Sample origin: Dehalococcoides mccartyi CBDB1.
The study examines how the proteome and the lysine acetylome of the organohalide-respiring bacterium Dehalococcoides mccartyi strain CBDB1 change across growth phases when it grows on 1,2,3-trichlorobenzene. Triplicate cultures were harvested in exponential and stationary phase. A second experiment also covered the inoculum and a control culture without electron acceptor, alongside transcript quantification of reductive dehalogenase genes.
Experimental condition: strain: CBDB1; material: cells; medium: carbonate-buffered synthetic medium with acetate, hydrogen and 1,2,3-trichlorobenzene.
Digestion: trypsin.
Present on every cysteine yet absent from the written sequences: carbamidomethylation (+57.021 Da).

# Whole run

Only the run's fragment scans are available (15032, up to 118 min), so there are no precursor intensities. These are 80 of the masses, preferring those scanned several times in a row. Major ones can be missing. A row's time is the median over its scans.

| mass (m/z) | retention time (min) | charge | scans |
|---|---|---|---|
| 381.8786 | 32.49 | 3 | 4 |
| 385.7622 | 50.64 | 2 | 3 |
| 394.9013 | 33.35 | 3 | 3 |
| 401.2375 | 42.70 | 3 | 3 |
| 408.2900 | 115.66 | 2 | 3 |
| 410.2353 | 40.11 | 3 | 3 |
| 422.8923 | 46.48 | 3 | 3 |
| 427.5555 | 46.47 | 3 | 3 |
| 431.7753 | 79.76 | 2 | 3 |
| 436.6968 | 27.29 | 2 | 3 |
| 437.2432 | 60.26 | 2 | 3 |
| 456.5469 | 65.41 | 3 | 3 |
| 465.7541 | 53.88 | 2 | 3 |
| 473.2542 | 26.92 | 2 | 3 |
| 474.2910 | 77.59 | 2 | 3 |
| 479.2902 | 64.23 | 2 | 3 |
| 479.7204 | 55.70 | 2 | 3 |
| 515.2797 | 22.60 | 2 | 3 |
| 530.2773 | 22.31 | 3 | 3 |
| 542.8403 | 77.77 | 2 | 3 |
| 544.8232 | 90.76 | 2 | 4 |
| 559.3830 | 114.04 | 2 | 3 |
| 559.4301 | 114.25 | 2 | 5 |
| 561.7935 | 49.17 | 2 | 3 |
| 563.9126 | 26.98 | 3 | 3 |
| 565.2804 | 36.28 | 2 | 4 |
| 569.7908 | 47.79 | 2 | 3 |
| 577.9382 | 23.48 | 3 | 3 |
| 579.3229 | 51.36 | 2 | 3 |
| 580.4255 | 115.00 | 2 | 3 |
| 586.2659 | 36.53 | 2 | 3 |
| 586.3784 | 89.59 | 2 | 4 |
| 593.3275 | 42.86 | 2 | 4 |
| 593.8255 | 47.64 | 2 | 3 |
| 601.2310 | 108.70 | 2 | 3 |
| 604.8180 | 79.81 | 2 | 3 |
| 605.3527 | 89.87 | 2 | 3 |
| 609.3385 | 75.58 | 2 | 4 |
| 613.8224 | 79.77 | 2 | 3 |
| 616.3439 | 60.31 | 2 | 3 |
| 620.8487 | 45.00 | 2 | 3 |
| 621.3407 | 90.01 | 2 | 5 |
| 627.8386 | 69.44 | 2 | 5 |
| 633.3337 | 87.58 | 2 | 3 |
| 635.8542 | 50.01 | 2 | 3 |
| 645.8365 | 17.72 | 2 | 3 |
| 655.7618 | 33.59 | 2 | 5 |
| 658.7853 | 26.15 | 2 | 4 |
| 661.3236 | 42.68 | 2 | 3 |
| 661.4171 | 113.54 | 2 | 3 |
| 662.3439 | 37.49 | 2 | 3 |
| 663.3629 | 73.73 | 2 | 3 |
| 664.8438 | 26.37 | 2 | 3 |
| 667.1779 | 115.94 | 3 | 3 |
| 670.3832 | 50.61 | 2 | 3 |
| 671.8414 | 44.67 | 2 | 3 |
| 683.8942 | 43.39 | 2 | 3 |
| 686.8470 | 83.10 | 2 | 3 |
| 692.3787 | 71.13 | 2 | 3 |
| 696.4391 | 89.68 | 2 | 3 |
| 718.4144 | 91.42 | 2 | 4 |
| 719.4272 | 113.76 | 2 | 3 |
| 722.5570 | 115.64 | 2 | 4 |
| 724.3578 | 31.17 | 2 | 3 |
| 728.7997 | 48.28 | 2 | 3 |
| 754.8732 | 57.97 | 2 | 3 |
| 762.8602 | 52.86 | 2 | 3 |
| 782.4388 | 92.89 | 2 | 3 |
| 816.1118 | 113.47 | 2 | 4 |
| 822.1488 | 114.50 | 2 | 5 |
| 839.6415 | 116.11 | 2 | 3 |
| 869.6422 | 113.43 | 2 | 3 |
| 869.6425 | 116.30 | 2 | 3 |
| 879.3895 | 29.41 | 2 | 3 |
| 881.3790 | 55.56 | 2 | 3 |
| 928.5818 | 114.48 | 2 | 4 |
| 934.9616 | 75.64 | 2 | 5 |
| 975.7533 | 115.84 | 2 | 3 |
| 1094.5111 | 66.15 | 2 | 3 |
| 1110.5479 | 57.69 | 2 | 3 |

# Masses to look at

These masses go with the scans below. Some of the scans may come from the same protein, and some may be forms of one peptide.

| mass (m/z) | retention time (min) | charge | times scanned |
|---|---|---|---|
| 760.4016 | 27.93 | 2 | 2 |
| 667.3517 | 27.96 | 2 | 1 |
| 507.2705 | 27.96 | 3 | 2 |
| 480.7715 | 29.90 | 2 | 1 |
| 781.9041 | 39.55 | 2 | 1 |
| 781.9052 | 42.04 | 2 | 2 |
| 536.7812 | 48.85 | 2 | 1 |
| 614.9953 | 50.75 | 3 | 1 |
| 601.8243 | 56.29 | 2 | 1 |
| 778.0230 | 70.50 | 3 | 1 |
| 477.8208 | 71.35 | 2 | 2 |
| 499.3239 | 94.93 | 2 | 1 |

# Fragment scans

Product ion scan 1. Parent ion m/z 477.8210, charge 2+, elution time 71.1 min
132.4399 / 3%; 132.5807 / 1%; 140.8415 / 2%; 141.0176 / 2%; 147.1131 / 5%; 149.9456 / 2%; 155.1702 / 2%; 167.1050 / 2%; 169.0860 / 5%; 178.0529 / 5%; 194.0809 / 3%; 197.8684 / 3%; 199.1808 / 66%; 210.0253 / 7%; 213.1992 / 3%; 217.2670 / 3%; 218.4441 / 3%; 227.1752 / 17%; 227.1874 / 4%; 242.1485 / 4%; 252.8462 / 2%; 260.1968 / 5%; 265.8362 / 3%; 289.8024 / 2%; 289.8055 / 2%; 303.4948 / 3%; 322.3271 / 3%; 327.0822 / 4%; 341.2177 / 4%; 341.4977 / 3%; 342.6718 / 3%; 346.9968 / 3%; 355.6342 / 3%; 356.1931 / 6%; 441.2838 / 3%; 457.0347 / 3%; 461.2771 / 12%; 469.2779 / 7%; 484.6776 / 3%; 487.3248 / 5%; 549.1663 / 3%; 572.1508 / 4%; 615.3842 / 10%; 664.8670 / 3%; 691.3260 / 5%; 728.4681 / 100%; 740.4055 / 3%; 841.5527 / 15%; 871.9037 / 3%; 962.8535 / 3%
Top candidate: IILQNLIK
Probability: 99%
From: Acetyl-CoA synthetase (cbdbA1077, A0A916KMQ7)
Fragment assignments: y1 at 147.1131 | y2 at 260.1968 | y4 at 487.3248 | y5 at 615.3842 | y6 at 728.4681 | y7 at 841.5527 | b2 at 227.1752 | a2 at 199.1808 | internal LQ at 242.1485 | internal NLI at 341.2177 | internal LQN at 356.1931 | internal ILQN at 469.2779

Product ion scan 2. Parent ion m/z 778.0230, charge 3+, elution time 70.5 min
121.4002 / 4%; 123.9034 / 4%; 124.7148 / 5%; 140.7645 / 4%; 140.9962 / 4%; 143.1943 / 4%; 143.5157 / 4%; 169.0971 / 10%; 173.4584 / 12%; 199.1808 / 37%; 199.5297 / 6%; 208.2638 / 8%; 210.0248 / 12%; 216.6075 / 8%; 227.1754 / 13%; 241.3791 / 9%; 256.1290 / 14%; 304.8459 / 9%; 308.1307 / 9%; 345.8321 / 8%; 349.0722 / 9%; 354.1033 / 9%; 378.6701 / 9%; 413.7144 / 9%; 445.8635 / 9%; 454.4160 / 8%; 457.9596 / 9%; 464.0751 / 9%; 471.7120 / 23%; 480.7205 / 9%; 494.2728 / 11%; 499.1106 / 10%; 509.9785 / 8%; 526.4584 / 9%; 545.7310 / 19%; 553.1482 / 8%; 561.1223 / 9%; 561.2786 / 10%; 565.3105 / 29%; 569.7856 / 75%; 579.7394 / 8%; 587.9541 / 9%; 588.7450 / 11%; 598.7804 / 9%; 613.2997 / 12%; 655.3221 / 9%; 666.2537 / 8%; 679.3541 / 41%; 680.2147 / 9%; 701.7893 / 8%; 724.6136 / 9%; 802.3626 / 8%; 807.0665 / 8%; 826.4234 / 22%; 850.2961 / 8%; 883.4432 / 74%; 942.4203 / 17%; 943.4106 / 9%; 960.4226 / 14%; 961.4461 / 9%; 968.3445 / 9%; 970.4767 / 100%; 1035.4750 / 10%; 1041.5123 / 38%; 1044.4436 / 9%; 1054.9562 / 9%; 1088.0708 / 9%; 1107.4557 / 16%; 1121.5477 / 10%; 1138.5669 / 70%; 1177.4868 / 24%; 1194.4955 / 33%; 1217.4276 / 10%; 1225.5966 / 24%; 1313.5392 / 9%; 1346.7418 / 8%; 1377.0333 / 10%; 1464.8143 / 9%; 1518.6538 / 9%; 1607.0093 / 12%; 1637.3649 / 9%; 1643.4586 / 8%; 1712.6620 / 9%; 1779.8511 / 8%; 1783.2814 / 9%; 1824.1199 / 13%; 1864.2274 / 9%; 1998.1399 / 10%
Top candidate: IIGPNCM(+15.99)GTM(+15.99)SPASGFNATFAR
Probability: 99%
From: Acetyl-CoA synthetase (cbdbA1077, A0A916KMQ7)
Fragment assignments: y4 at 494.2728 | y5 at 565.3105 | y6 at 679.3541 | y7 at 826.4234 | y7 2+ at 413.7144 | y8 at 883.4432 | y9 at 970.4767 | y10 at 1041.5123 | y11 at 1138.5669 | y11 2+ at 569.7856 | y12 at 1225.5966 | y12 2+ at 613.2997 | b2 at 227.1754 | b6 at 655.3221 | b7 at 802.3626 | b9 at 960.4226 | b10 at 1107.4557 | b11 at 1194.4955 | y11-NH3 at 1121.5477 | y11-NH3 2+ at 561.2786 | y20-H2O 2+ at 1044.4436 | b9-H2O at 942.4203 | b9-NH3 at 943.4106 | a2 at 199.1808 | internal PA at 169.0971 | internal SPA at 256.1290

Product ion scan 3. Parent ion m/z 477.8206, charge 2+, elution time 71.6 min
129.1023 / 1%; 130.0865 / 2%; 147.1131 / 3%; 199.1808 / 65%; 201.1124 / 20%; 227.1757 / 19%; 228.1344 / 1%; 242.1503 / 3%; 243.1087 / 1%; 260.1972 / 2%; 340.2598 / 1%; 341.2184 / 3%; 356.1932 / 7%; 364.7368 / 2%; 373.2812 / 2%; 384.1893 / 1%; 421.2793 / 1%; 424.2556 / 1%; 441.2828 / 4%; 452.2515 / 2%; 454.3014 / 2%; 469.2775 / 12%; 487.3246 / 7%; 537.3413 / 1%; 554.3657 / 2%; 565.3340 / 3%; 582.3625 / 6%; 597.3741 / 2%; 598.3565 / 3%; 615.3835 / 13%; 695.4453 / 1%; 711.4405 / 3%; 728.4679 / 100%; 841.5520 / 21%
The same precursor as scan 1. The peaks in common include that scan's b2, y1, y2, y4, y5, y6 and y7.
Top candidate: IILQNLIK
Probability: 99%
From: Acetyl-CoA synthetase (cbdbA1077, A0A916KMQ7)
Fragment assignments: y1 at 147.1131 | y2 at 260.1972 | y3 at 373.2812 | y4 at 487.3246 | y5 at 615.3835 | y6 at 728.4679 | y6 2+ at 364.7368 | y7 at 841.5520 | y7 2+ at 421.2793 | b2 at 227.1757 | b3 at 340.2598 | b5 at 582.3625 | b6 at 695.4453 | y1-H2O at 129.1023 | y1-NH3 at 130.0865 | y5-NH3 at 598.3565 | y6-NH3 at 711.4405 | b5-NH3 at 565.3340 | a2 at 199.1808 | a5 at 554.3657 | internal NL at 228.1344 | internal LQ at 242.1503 | internal QN at 243.1087 | internal NLI at 341.2184 | internal LQN at 356.1932 | internal ILQN at 469.2775

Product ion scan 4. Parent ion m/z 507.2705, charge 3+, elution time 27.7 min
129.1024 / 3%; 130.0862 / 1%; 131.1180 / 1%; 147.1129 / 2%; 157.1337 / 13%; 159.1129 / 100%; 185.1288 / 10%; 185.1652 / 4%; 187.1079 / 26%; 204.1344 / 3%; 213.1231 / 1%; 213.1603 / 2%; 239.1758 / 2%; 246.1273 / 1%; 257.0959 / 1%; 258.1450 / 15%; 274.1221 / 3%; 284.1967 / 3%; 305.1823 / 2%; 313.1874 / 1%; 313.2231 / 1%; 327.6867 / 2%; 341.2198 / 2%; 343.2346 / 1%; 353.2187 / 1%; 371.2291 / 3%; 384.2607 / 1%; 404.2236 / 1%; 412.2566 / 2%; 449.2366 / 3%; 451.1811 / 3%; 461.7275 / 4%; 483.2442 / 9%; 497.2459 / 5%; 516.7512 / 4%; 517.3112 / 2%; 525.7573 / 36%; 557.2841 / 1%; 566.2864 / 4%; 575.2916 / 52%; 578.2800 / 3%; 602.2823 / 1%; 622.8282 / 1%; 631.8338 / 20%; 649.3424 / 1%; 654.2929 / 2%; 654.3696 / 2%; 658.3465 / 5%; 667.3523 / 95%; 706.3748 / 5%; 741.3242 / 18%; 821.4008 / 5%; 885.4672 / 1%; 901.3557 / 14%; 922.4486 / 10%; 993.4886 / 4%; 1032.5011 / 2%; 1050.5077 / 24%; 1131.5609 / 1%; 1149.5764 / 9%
Top candidate: SVALVGATDKEGSTGK
Probability: 99%
From: Acetyl-CoA synthetase (cbdbA1077, A0A916KMQ7)
Fragment assignments: y1 at 147.1129 | y2 at 204.1344 | y3 at 305.1823 | y5 at 449.2366 | y6 at 578.2800 | y7 at 706.3748 | y8 at 821.4008 | y9 at 922.4486 | y9 2+ at 461.7275 | y10 at 993.4886 | y10 2+ at 497.2459 | y11 at 1050.5077 | y11 2+ at 525.7573 | y12 at 1149.5764 | y12 2+ at 575.2916 | y13 2+ at 631.8338 | y14 2+ at 667.3523 | b2 at 187.1079 | b3 at 258.1450 | b4 at 371.2291 | y1-H2O at 129.1024 | y1-NH3 at 130.0862 | y11-H2O at 1032.5011 | y11-H2O 2+ at 516.7512 | y12-H2O at 1131.5609 | y12-H2O 2+ at 566.2864 | y13-H2O 2+ at 622.8282 | y14-H2O 2+ at 658.3465 | b4-H2O at 353.2187 | a2 at 159.1129 | a4 at 343.2346 | internal AL-CO at 157.1337 | internal AL at 185.1288 | internal LV-CO at 185.1652 | internal LV at 213.1603 | internal VAL at 284.1967 | internal ALVG at 341.2198

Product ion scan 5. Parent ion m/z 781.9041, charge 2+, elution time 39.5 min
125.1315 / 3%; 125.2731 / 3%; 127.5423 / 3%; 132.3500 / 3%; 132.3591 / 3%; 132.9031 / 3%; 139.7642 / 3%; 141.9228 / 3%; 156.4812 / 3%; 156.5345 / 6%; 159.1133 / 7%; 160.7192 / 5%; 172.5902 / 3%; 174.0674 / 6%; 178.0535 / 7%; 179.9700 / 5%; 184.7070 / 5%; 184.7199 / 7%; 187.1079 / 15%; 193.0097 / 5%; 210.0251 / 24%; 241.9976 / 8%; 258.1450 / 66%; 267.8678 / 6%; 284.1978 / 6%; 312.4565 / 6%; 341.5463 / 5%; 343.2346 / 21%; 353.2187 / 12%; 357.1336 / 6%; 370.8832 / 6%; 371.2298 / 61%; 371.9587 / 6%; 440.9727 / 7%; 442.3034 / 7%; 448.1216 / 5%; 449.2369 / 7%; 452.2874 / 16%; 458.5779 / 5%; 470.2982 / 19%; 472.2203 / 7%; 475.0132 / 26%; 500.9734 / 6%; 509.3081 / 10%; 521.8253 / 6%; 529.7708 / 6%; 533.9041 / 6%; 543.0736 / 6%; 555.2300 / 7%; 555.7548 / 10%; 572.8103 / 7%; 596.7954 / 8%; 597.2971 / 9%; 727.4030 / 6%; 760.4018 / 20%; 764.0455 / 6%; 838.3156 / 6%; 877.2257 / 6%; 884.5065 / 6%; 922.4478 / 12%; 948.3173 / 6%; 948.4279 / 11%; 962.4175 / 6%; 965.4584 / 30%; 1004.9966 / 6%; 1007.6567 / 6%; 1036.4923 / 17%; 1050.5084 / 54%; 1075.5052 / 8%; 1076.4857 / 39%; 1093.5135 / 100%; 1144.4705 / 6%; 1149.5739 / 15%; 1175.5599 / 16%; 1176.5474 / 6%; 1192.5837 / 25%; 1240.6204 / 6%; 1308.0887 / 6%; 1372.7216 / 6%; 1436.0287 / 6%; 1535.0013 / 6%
Top candidate: SVALVGATDK(+43.01)EGSTGK
Probability: 30%
Other candidates: another sequence or form, 70%
From: Acetyl-CoA synthetase (cbdbA1077, A0A916KMQ7), if the peptide is right
Fragment assignments: y5 at 449.2369 | y9 at 965.4584 | y10 at 1036.4923 | y11 at 1093.5135 | y12 at 1192.5837 | y12 2+ at 596.7954 | b2 at 187.1079 | b3 at 258.1450 | b4 at 371.2298 | b5 at 470.2982 | y9-NH3 at 948.4279 | y11-H2O at 1075.5052 | y11-NH3 at 1076.4857 | y12-NH3 at 1175.5599 | b4-H2O at 353.2187 | b5-H2O at 452.2874 | b6-H2O at 509.3081 | b13-H2O at 1240.6204 | a2 at 159.1133 | a4 at 343.2346 | a5 at 442.3034 | internal VAL at 284.1978 | y12 2+ M+1 at 597.2971

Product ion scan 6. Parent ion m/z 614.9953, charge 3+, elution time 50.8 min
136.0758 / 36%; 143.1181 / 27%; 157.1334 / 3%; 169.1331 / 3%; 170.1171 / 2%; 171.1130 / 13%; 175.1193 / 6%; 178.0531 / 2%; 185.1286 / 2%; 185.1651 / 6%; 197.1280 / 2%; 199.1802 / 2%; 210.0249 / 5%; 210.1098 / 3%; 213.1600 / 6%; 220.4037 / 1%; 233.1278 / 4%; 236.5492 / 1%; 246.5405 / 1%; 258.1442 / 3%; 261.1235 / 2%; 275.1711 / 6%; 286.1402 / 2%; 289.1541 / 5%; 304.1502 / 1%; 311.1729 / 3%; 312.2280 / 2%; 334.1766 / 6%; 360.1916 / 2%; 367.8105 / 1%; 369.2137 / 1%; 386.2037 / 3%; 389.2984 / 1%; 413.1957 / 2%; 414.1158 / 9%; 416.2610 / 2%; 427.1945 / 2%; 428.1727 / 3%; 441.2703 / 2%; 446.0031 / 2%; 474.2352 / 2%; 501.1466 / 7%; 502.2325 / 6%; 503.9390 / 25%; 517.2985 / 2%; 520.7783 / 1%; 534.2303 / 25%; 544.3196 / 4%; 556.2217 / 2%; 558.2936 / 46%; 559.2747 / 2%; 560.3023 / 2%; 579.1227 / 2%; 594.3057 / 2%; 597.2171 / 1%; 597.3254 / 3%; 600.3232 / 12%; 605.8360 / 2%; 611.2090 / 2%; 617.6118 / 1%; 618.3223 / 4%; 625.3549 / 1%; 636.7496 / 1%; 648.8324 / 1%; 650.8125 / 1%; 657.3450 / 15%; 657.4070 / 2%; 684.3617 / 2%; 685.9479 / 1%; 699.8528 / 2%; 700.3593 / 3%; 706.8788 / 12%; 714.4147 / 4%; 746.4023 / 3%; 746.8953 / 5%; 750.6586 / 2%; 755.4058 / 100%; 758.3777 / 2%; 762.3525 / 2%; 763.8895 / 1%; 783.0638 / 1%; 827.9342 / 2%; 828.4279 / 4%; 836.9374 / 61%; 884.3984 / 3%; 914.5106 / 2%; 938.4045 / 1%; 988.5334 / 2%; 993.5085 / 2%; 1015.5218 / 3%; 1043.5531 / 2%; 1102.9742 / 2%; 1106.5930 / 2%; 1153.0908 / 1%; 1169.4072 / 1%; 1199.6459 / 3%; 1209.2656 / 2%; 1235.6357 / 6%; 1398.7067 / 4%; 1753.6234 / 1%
Top candidate: AVYPVNPNRESVLEQK
Probability: 99%
From: Acetyl-CoA synthetase (cbdbA1077, A0A916KMQ7)
Fragment assignments: y2 at 275.1711 | y4 at 517.2985 | y10 at 1199.6459 | y10 2+ at 600.3232 | y11 2+ at 657.3450 | y12 2+ at 706.8788 | y13 2+ at 755.4058 | y13 3+ at 503.9390 | y14 2+ at 836.9374 | y14 3+ at 558.2936 | b2 at 171.1130 | b3 at 334.1766 | y2-NH3 at 258.1442 | y3-H2O at 386.2037 | y11-NH3 2+ at 648.8324 | y13-H2O 2+ at 746.4023 | y13-NH3 2+ at 746.8953 | y14-H2O 2+ at 827.9342 | y14-NH3 2+ at 828.4279 | a2 at 143.1181 | internal PV-CO at 169.1331 | internal VL-CO at 185.1651 | internal PV at 197.1280 | internal VL at 213.1600 | internal YP-CO at 233.1278 | internal YP at 261.1235 | internal PVN at 311.1729 | internal VYP at 360.1916 | internal YPVN at 474.2352 | imm. Y at 136.0758

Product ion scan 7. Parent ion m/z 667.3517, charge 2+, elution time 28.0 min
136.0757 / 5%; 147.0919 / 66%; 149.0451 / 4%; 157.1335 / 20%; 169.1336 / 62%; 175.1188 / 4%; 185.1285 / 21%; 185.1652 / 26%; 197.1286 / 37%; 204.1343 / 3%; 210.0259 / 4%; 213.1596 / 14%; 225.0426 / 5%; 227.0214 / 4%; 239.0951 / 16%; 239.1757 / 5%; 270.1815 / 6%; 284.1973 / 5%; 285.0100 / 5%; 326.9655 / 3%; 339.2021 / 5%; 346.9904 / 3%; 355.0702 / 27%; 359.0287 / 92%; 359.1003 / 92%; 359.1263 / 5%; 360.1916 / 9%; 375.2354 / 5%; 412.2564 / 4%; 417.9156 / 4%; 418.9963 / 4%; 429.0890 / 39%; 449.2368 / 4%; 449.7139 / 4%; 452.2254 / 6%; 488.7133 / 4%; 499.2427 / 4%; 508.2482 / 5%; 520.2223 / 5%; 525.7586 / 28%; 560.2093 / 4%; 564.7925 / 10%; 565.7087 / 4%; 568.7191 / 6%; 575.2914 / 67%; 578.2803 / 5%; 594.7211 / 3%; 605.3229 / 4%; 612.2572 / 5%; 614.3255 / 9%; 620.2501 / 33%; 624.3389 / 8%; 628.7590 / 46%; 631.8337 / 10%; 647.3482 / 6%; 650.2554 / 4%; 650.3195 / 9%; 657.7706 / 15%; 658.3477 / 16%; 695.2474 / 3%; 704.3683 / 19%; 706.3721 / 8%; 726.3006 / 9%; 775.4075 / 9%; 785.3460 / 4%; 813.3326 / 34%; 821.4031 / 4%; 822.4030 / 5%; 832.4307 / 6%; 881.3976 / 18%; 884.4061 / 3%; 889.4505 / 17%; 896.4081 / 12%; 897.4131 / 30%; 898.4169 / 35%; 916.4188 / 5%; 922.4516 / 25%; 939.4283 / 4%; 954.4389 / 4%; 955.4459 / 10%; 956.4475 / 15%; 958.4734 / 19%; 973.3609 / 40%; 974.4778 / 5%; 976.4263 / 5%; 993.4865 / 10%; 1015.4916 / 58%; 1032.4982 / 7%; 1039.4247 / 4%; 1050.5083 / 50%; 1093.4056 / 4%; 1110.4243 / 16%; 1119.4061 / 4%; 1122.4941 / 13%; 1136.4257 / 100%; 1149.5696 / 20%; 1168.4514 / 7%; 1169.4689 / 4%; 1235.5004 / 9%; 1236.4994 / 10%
Relative to scan 4, the neutral mass is about 186.10 Da lighter. Recurring here: that scan's y8, y9, y10, y11, y11 2+, y12, y12 2+ and y13 2+. Shifted by that mass: that scan's b4 to 185.1285 (b2 here).
Top candidate: ALVGATDKEGSTGK
Probability: 99%
From: Acetyl-CoA synthetase (cbdbA1077, A0A916KMQ7)
Fragment assignments: y2 at 204.1343 | y5 at 449.2368 | y6 at 578.2803 | y7 at 706.3721 | y8 at 821.4031 | y9 at 922.4516 | y10 at 993.4865 | y11 at 1050.5083 | y11 2+ at 525.7586 | y12 at 1149.5696 | y12 2+ at 575.2914 | y13 2+ at 631.8337 | b2 at 185.1285 | b3 at 284.1973 | b5 at 412.2564 | y11-H2O at 1032.4982 | a2 at 157.1335 | p-H2O 2+ at 658.3477

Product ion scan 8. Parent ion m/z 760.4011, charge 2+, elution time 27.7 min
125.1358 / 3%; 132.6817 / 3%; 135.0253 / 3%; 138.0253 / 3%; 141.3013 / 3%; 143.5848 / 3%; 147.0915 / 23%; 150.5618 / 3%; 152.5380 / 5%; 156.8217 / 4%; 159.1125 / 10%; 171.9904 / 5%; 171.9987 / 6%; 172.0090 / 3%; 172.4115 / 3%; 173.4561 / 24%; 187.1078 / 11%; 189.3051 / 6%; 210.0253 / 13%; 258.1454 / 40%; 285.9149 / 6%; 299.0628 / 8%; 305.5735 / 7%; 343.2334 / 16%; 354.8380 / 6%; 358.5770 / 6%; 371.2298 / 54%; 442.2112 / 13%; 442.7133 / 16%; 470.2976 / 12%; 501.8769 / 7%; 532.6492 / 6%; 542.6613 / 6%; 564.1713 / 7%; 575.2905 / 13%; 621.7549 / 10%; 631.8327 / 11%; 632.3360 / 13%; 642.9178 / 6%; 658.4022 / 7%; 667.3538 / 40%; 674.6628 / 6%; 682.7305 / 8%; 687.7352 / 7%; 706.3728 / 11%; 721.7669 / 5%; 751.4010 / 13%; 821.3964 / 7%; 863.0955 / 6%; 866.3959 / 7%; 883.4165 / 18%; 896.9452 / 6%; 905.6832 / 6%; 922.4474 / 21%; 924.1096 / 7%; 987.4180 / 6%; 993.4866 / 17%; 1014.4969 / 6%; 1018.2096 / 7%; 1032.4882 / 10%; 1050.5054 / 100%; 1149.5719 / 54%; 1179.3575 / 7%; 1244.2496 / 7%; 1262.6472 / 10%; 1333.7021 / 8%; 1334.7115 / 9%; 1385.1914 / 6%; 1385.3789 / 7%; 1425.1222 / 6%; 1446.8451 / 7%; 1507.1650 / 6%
The same neutral mass as scan 4, at another charge and at about the same time. The peaks in common include scan 4's y8, y9, y10, y11, y12, y12 2+, y13 2+ and y14 2+.
Top candidate: SVALVGATDKEGSTGK
Probability: 99%
From: Acetyl-CoA synthetase (cbdbA1077, A0A916KMQ7)
Fragment assignments: y7 at 706.3728 | y8 at 821.3964 | y9 at 922.4474 | y10 at 993.4866 | y11 at 1050.5054 | y12 at 1149.5719 | y12 2+ at 575.2905 | y13 at 1262.6472 | y13 2+ at 631.8327 | y14 at 1333.7021 | y14 2+ at 667.3538 | b2 at 187.1078 | b3 at 258.1454 | b4 at 371.2298 | b5 at 470.2976 | y11-H2O at 1032.4882 | a2 at 159.1125 | a4 at 343.2334 | p-H2O 2+ at 751.4010 | y13 2+ M+1 at 632.3360 | y14 M+1 at 1334.7115

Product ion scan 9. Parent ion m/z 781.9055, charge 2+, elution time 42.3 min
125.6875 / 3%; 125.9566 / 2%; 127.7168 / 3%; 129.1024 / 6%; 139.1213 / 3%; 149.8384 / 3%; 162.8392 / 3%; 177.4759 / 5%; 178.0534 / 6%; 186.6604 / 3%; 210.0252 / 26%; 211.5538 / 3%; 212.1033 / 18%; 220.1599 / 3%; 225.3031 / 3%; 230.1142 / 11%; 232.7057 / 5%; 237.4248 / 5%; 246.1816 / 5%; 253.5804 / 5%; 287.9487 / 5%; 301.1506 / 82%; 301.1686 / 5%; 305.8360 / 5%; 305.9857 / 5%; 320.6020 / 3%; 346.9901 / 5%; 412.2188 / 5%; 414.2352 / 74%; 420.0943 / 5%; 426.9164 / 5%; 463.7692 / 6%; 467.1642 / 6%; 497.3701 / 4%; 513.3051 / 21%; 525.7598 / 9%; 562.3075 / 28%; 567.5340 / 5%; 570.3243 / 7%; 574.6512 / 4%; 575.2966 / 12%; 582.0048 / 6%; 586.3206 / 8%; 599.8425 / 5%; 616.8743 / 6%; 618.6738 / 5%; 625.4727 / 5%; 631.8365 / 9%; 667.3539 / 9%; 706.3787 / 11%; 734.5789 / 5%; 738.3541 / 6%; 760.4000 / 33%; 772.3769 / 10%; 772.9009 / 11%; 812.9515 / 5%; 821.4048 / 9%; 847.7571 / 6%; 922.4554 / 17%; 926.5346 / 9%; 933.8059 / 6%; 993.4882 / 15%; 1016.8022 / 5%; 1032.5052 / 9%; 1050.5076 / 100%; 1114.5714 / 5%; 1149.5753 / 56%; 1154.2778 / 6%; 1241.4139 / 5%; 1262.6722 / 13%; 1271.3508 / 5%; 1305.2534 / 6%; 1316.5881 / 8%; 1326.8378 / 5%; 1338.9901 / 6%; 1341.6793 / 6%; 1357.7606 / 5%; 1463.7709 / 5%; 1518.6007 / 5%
Compared with scan 4, this peptide measures about 43.01 Da heavier. The peaks in common include scan 4's y9, y10, y11, y11 2+, y12, y12 2+, y13 2+ and y14 2+. Shifted by that mass: that scan's b2 to 230.1142, b3 to 301.1506, b4 to 414.2352.
Top candidate: (+43.01)-SVALVGATDKEGSTGK
Probability: 90%
From: Acetyl-CoA synthetase (cbdbA1077, A0A916KMQ7)
Fragment assignments: y7 at 706.3787 | y8 at 821.4048 | y9 at 922.4554 | y10 at 993.4882 | y11 at 1050.5076 | y11 2+ at 525.7598 | y12 at 1149.5753 | y12 2+ at 575.2966 | y13 at 1262.6722 | y13 2+ at 631.8365 | y14 2+ at 667.3539 | b2 at 230.1142 | b3 at 301.1506 | b4 at 414.2352 | b5 at 513.3051 | b6 at 570.3243 | b11 at 1114.5714 | y1-H2O at 129.1024 | y11-H2O at 1032.5052 | b2-H2O at 212.1033 | b14-H2O at 1341.6793 | p-H2O 2+ at 772.9009

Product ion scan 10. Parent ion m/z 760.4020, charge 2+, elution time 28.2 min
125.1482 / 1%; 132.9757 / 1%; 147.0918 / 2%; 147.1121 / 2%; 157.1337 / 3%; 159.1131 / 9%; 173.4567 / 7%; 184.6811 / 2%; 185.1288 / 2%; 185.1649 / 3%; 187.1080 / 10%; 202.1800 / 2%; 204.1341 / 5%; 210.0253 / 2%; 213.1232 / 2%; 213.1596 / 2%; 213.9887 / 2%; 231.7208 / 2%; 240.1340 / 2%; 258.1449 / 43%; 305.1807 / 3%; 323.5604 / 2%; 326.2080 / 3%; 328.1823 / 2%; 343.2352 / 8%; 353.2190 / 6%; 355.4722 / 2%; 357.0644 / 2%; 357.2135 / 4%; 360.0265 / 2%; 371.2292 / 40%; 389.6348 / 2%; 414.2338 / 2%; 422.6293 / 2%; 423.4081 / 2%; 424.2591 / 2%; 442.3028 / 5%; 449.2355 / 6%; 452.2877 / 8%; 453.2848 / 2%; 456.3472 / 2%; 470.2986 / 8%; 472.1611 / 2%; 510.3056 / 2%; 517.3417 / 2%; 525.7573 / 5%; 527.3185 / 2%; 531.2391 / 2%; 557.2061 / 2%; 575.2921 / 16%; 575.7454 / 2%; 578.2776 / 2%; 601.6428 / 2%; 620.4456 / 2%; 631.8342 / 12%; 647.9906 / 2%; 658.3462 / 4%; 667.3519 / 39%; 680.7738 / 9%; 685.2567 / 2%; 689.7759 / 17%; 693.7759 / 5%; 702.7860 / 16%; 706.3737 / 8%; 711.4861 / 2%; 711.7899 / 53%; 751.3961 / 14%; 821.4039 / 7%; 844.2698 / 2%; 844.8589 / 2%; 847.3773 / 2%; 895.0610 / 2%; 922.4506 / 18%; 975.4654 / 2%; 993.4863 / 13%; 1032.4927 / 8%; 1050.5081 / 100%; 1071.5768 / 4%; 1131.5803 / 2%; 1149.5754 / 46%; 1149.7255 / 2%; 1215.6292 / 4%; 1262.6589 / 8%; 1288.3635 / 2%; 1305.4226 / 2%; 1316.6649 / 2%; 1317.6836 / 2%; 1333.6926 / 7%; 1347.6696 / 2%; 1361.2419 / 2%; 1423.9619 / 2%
Same neutral mass as scan 4, in a different charge state and at about the same time. The peaks in common include that scan's y9, y10, y11, y11 2+, y12, y12 2+, y13 2+ and y14 2+.
Top candidate: SVALVGATDKEGSTGK
Probability: 99%
From: Acetyl-CoA synthetase (cbdbA1077, A0A916KMQ7)
Fragment assignments: y1 at 147.1121 | y2 at 204.1341 | y3 at 305.1807 | y5 at 449.2355 | y6 at 578.2776 | y7 at 706.3737 | y8 at 821.4039 | y9 at 922.4506 | y10 at 993.4863 | y11 at 1050.5081 | y11 2+ at 525.7573 | y12 at 1149.5754 | y12 2+ at 575.2921 | y13 at 1262.6589 | y13 2+ at 631.8342 | y14 at 1333.6926 | y14 2+ at 667.3519 | b2 at 187.1080 | b3 at 258.1449 | b4 at 371.2292 | b5 at 470.2986 | b6 at 527.3185 | b11 at 1071.5768 | b13 at 1215.6292 | b14 at 1316.6649 | y11-H2O at 1032.4927 | y14-H2O 2+ at 658.3462 | b3-H2O at 240.1340 | b4-H2O at 353.2190 | b5-H2O at 452.2877 | a2 at 159.1131 | a4 at 343.2352 | a5 at 442.3028 | p-H2O 2+ at 751.3961 | internal AL-CO at 157.1337 | internal AL at 185.1288 | internal LV-CO at 185.1649 | internal LV at 213.1596

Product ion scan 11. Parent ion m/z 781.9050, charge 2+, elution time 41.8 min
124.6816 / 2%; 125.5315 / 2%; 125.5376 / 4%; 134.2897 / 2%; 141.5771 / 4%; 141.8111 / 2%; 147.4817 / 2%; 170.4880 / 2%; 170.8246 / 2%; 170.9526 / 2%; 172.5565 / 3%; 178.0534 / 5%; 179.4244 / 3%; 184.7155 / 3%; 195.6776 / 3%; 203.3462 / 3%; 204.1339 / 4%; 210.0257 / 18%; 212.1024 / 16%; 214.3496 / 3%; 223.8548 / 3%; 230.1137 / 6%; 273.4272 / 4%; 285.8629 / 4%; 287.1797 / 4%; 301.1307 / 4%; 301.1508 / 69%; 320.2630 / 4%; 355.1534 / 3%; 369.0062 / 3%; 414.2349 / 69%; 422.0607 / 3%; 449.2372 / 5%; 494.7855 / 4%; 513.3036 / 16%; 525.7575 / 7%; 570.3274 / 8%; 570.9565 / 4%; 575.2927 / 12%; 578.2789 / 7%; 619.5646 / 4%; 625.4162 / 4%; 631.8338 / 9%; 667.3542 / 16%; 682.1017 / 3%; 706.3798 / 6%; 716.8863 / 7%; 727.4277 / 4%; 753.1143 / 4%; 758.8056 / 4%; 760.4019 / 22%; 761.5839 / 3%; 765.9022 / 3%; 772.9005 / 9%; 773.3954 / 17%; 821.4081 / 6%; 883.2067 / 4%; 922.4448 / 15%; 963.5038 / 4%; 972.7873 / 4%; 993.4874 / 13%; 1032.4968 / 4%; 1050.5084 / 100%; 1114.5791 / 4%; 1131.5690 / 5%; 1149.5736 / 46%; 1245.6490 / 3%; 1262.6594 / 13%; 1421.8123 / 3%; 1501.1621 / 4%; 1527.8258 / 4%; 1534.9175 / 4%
The same precursor as scan 9. The peaks in common include that scan's y10, y11, y11 2+, y12, y12 2+, y13, y13 2+ and y14 2+.
Top candidate: (+43.01)-SVALVGATDKEGSTGK
Probability: 90%
From: Acetyl-CoA synthetase (cbdbA1077, A0A916KMQ7)
Fragment assignments: y2 at 204.1339 | y5 at 449.2372 | y6 at 578.2789 | y7 at 706.3798 | y8 at 821.4081 | y9 at 922.4448 | y10 at 993.4874 | y11 at 1050.5084 | y11 2+ at 525.7575 | y12 at 1149.5736 | y12 2+ at 575.2927 | y13 at 1262.6594 | y13 2+ at 631.8338 | y14 2+ at 667.3542 | y15 2+ at 716.8863 | b2 at 230.1137 | b3 at 301.1508 | b4 at 414.2349 | b5 at 513.3036 | b6 at 570.3274 | b11 at 1114.5791 | y11-H2O at 1032.4968 | y12-H2O at 1131.5690 | b2-H2O at 212.1024 | p-H2O 2+ at 772.9005 | p-NH3 2+ at 773.3954

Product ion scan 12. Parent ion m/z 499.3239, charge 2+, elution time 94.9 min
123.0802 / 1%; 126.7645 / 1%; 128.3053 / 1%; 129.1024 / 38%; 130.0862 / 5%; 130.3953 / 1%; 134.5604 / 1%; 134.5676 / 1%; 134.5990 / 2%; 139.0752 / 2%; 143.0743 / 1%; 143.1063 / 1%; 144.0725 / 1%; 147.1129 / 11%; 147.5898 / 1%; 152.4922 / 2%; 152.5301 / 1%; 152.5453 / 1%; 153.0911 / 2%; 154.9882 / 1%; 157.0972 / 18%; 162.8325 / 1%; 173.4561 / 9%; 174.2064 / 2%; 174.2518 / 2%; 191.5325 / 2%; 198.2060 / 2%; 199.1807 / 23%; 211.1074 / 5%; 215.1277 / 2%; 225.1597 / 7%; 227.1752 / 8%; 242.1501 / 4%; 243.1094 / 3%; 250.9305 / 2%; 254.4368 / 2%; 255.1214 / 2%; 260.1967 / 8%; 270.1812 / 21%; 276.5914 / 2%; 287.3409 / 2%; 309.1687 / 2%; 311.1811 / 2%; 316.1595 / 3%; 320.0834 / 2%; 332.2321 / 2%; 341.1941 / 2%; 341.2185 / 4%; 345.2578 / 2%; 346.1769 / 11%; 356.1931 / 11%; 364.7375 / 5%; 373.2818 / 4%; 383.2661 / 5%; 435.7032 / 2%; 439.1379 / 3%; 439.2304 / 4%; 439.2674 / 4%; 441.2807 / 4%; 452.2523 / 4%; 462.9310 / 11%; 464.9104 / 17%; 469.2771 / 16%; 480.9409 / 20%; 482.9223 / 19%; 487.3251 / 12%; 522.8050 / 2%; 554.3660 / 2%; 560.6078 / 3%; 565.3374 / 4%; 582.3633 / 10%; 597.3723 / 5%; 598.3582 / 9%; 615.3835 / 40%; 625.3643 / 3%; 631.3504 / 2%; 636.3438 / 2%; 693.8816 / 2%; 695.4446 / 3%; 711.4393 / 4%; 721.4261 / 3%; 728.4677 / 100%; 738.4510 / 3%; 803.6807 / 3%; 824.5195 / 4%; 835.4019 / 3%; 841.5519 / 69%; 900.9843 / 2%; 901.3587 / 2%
Compared with scan 1, the neutral mass is about 43.01 Da heavier. Recurring here: scan 1's y1, y2, y4, y5, y6 and y7. Moved by the same mass: scan 1's b2 to 270.1812.
Top candidate: (+43.01)-IILQNLIK
Probability: 80%
Other candidates: another sequence or form, 20%
From: Acetyl-CoA synthetase (cbdbA1077, A0A916KMQ7), if the peptide is right
Fragment assignments: y1 at 147.1129 | y2 at 260.1967 | y3 at 373.2818 | y4 at 487.3251 | y5 at 615.3835 | y6 at 728.4677 | y6 2+ at 364.7375 | y7 at 841.5519 | b1 at 157.0972 | b2 at 270.1812 | b3 at 383.2661 | b5 at 625.3643 | b6 at 738.4510 | y1-NH3 at 130.0862 | y5-NH3 at 598.3582 | y6-NH3 at 711.4393 | y7-NH3 at 824.5195 | b6-NH3 at 721.4261 | a1 at 129.1024 | a5 at 597.3723 | internal IL-CO at 199.1807 | internal IL at 227.1752 | internal LQ at 242.1501 | internal QN at 243.1094 | internal NLI at 341.2185 | internal LQN at 356.1931 | internal ILQN at 469.2771

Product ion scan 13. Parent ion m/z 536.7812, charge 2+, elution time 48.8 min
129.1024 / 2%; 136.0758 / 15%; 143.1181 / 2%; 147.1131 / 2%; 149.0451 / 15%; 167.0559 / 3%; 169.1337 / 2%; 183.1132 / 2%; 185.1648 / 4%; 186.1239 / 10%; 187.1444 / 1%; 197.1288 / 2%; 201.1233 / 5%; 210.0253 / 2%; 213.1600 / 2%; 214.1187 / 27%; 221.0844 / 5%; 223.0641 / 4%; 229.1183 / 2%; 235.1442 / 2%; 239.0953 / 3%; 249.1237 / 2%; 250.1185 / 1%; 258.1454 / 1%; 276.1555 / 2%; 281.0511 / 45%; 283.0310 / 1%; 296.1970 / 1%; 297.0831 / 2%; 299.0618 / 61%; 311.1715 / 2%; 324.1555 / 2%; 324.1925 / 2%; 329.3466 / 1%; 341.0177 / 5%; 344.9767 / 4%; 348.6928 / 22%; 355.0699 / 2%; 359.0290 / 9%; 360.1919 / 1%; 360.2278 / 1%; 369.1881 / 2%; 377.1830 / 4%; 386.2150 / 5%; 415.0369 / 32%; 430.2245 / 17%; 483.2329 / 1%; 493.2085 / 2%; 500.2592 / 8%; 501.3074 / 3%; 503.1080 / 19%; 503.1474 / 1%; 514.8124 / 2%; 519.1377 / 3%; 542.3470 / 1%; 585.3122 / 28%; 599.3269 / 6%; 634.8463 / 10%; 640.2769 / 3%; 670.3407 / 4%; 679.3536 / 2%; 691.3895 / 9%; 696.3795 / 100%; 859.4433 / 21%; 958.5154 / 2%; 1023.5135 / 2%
Top candidate: (+43.01)-AVYPVNPNR
Probability: 85%
Other candidates: another sequence or form, 15%
From: Acetyl-CoA synthetase (cbdbA1077, A0A916KMQ7)
Fragment assignments: y3 at 386.2150 | y4 at 500.2592 | y5 at 599.3269 | y6 at 696.3795 | y6 2+ at 348.6928 | y7 at 859.4433 | y7 2+ at 430.2245 | y8 at 958.5154 | b2 at 214.1187 | b3 at 377.1830 | y3-NH3 at 369.1881 | y4-NH3 at 483.2329 | y6-NH3 at 679.3536 | a2 at 186.1239 | internal PV-CO at 169.1337 | internal PV at 197.1288 | internal PVN at 311.1715 | internal VYP at 360.1919 | imm. Y at 136.0758

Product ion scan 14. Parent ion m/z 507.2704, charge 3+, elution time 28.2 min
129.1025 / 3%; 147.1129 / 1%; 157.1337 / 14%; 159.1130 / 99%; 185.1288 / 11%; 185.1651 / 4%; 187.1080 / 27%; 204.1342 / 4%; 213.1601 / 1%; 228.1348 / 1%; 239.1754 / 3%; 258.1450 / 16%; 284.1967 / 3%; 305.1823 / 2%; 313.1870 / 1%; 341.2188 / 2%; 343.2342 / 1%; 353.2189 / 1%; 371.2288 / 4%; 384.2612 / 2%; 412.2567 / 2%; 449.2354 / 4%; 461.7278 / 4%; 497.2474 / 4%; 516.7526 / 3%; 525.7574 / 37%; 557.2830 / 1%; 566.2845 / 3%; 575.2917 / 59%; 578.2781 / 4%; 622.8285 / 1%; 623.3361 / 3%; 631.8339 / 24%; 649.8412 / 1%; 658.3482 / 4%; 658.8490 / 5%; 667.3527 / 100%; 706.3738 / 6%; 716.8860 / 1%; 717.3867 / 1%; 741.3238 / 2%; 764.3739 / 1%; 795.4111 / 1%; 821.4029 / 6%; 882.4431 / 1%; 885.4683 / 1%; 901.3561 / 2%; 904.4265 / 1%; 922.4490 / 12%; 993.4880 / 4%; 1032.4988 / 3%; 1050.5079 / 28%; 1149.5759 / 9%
The same neutral mass as scan 10, at another charge and at about the same time. The peaks in common include that scan's y9, y10, y11, y11 2+, y12, y12 2+, y13 2+ and y14 2+.
Top candidate: SVALVGATDKEGSTGK
Probability: 99%
From: Acetyl-CoA synthetase (cbdbA1077, A0A916KMQ7)
Fragment assignments: y1 at 147.1129 | y2 at 204.1342 | y3 at 305.1823 | y5 at 449.2354 | y6 at 578.2781 | y7 at 706.3738 | y8 at 821.4029 | y9 at 922.4490 | y9 2+ at 461.7278 | y10 at 993.4880 | y10 2+ at 497.2474 | y11 at 1050.5079 | y11 2+ at 525.7574 | y12 at 1149.5759 | y12 2+ at 575.2917 | y13 2+ at 631.8339 | y14 2+ at 667.3527 | y15 2+ at 716.8860 | b2 at 187.1080 | b3 at 258.1450 | b4 at 371.2288 | y1-H2O at 129.1025 | y11-H2O at 1032.4988 | y11-H2O 2+ at 516.7526 | y12-H2O 2+ at 566.2845 | y13-H2O 2+ at 622.8285 | y14-H2O 2+ at 658.3482 | b4-H2O at 353.2189 | a2 at 159.1130 | a4 at 343.2342 | internal AL-CO at 157.1337 | internal AL at 185.1288 | internal LV-CO at 185.1651 | internal LV at 213.1601 | internal VGA at 228.1348 | internal VAL at 284.1967 | internal ALVG at 341.2188 | y14-H2O 2+ M+1 at 658.8490 | y15 2+ M+1 at 717.3867

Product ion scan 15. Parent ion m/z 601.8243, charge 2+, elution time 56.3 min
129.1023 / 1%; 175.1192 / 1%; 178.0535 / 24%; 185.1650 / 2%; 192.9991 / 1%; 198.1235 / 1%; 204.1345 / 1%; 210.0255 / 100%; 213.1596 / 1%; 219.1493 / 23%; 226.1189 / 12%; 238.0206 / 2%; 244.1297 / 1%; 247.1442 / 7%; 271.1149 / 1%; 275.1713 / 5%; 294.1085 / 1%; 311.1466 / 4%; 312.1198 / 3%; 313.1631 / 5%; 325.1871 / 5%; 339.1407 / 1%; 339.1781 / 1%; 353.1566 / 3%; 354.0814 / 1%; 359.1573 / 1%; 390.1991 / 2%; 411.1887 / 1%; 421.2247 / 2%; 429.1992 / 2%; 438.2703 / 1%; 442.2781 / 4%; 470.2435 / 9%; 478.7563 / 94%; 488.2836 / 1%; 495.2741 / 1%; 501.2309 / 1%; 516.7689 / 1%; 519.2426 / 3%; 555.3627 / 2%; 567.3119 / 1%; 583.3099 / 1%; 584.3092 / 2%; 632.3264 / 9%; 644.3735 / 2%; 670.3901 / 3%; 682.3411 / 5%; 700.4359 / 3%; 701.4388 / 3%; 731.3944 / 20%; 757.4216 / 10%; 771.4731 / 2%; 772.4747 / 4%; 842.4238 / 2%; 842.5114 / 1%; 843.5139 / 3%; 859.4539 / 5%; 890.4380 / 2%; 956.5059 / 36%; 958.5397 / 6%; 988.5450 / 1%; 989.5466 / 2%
Top candidate: FVPQVIEDAGK
Probability: 99%
From: Acetyl-CoA synthetase (cbdbA1077, A0A916KMQ7)
Fragment assignments: y2 at 204.1345 | y3 at 275.1713 | y4 at 390.1991 | y5 at 519.2426 | y6 at 632.3264 | y7 at 731.3944 | y8 at 859.4539 | y9 at 956.5059 | y9 2+ at 478.7563 | b2 at 247.1442 | y1-H2O at 129.1023 | y5-H2O at 501.2309 | y8-NH3 at 842.4238 | y8-H2O 2+ at 421.2247 | y9-NH3 2+ at 470.2435 | a2 at 219.1493 | internal VI-CO at 185.1650 | internal PQ-CO at 198.1235 | internal VI at 213.1596 | internal PQ at 226.1189 | internal VPQ at 325.1871 | internal IEDA at 429.1992 | internal PQVI at 438.2703 | internal PQVIE at 567.3119 | internal PQVIED at 682.3411

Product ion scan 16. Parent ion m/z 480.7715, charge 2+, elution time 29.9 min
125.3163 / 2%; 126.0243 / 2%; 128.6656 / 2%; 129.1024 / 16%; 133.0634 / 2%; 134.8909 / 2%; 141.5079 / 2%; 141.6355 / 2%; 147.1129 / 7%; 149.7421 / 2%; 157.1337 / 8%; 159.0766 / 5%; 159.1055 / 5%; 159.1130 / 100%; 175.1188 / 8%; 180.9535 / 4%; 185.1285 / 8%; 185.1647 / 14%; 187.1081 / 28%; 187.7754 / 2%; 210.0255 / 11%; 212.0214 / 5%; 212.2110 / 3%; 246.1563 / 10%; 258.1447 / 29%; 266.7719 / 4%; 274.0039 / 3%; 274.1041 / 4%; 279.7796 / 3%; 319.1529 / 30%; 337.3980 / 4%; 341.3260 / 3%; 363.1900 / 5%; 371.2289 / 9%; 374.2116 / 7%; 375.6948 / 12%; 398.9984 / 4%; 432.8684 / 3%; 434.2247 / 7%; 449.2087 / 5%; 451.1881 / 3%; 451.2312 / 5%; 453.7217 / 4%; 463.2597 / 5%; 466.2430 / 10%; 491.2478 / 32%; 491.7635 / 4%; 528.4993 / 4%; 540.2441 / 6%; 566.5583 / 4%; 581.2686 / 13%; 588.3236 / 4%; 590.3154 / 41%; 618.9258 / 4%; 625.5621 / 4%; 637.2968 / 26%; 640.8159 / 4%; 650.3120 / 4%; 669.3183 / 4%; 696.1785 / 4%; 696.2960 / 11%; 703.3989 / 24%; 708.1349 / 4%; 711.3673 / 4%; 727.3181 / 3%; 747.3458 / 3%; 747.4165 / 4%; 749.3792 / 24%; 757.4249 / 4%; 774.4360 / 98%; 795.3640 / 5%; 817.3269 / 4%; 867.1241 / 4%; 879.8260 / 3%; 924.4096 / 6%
Compared with scan 8, this peptide measures about 559.26 Da lighter. The peaks in common include scan 8's b2, b3 and b4. Moved by the same mass: scan 8's y7 to 147.1129 (y1 here), y9 to 363.1900 (y3 here), y10 to 434.2247 (y4 here), y11 to 491.2478 (y5 here), y12 to 590.3154 (y6 here).
Top candidate: SVALVGATDK
Probability: 99%
From: Acetyl-CoA synthetase (cbdbA1077, A0A916KMQ7)
Fragment assignments: y1 at 147.1129 | y3 at 363.1900 | y4 at 434.2247 | y5 at 491.2478 | y6 at 590.3154 | y7 at 703.3989 | y8 at 774.4360 | b2 at 187.1081 | b3 at 258.1447 | b4 at 371.2289 | y1-H2O at 129.1024 | a2 at 159.1130 | internal AL-CO at 157.1337 | internal AL at 185.1285

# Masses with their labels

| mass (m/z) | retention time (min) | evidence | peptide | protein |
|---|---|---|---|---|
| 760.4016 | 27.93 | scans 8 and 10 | SVALVGATDKEGSTGK | Acetyl-CoA synthetase (A0A916KMQ7) |
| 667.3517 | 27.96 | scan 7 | ALVGATDKEGSTGK | Acetyl-CoA synthetase (A0A916KMQ7) |
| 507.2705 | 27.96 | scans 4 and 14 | SVALVGATDKEGSTGK | Acetyl-CoA synthetase (A0A916KMQ7) |
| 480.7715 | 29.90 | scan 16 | SVALVGATDK | Acetyl-CoA synthetase (A0A916KMQ7) |
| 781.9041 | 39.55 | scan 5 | SVALVGATDK(+43.01)EGSTGK (only a guess) | Acetyl-CoA synthetase (A0A916KMQ7), if the peptide is right |
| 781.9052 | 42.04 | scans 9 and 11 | (+43.01)-SVALVGATDKEGSTGK | Acetyl-CoA synthetase (A0A916KMQ7) |
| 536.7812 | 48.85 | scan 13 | (+43.01)-AVYPVNPNR | Acetyl-CoA synthetase (A0A916KMQ7) |
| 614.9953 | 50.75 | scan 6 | AVYPVNPNRESVLEQK | Acetyl-CoA synthetase (A0A916KMQ7) |
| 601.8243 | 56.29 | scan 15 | FVPQVIEDAGK | Acetyl-CoA synthetase (A0A916KMQ7) |
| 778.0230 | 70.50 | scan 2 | IIGPNCM(+15.99)GTM(+15.99)SPASGFNATFAR | Acetyl-CoA synthetase (A0A916KMQ7) |
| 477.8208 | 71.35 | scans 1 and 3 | IILQNLIK | Acetyl-CoA synthetase (A0A916KMQ7) |
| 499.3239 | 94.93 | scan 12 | (+43.01)-IILQNLIK (uncertain) | Acetyl-CoA synthetase (A0A916KMQ7), if the peptide is right |

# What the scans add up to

- Scans 1, 2, 3, 4, 6, 7, 8, 9, 10, 11, 13, 14, 15 and 16: 8 peptides of Acetyl-CoA synthetase (cbdbA1077, A0A916KMQ7). These scans cover residues 12-35, 41-56, 79-89 and 127-148 of its 891 residues. Scans 5 and 12 may belong here too.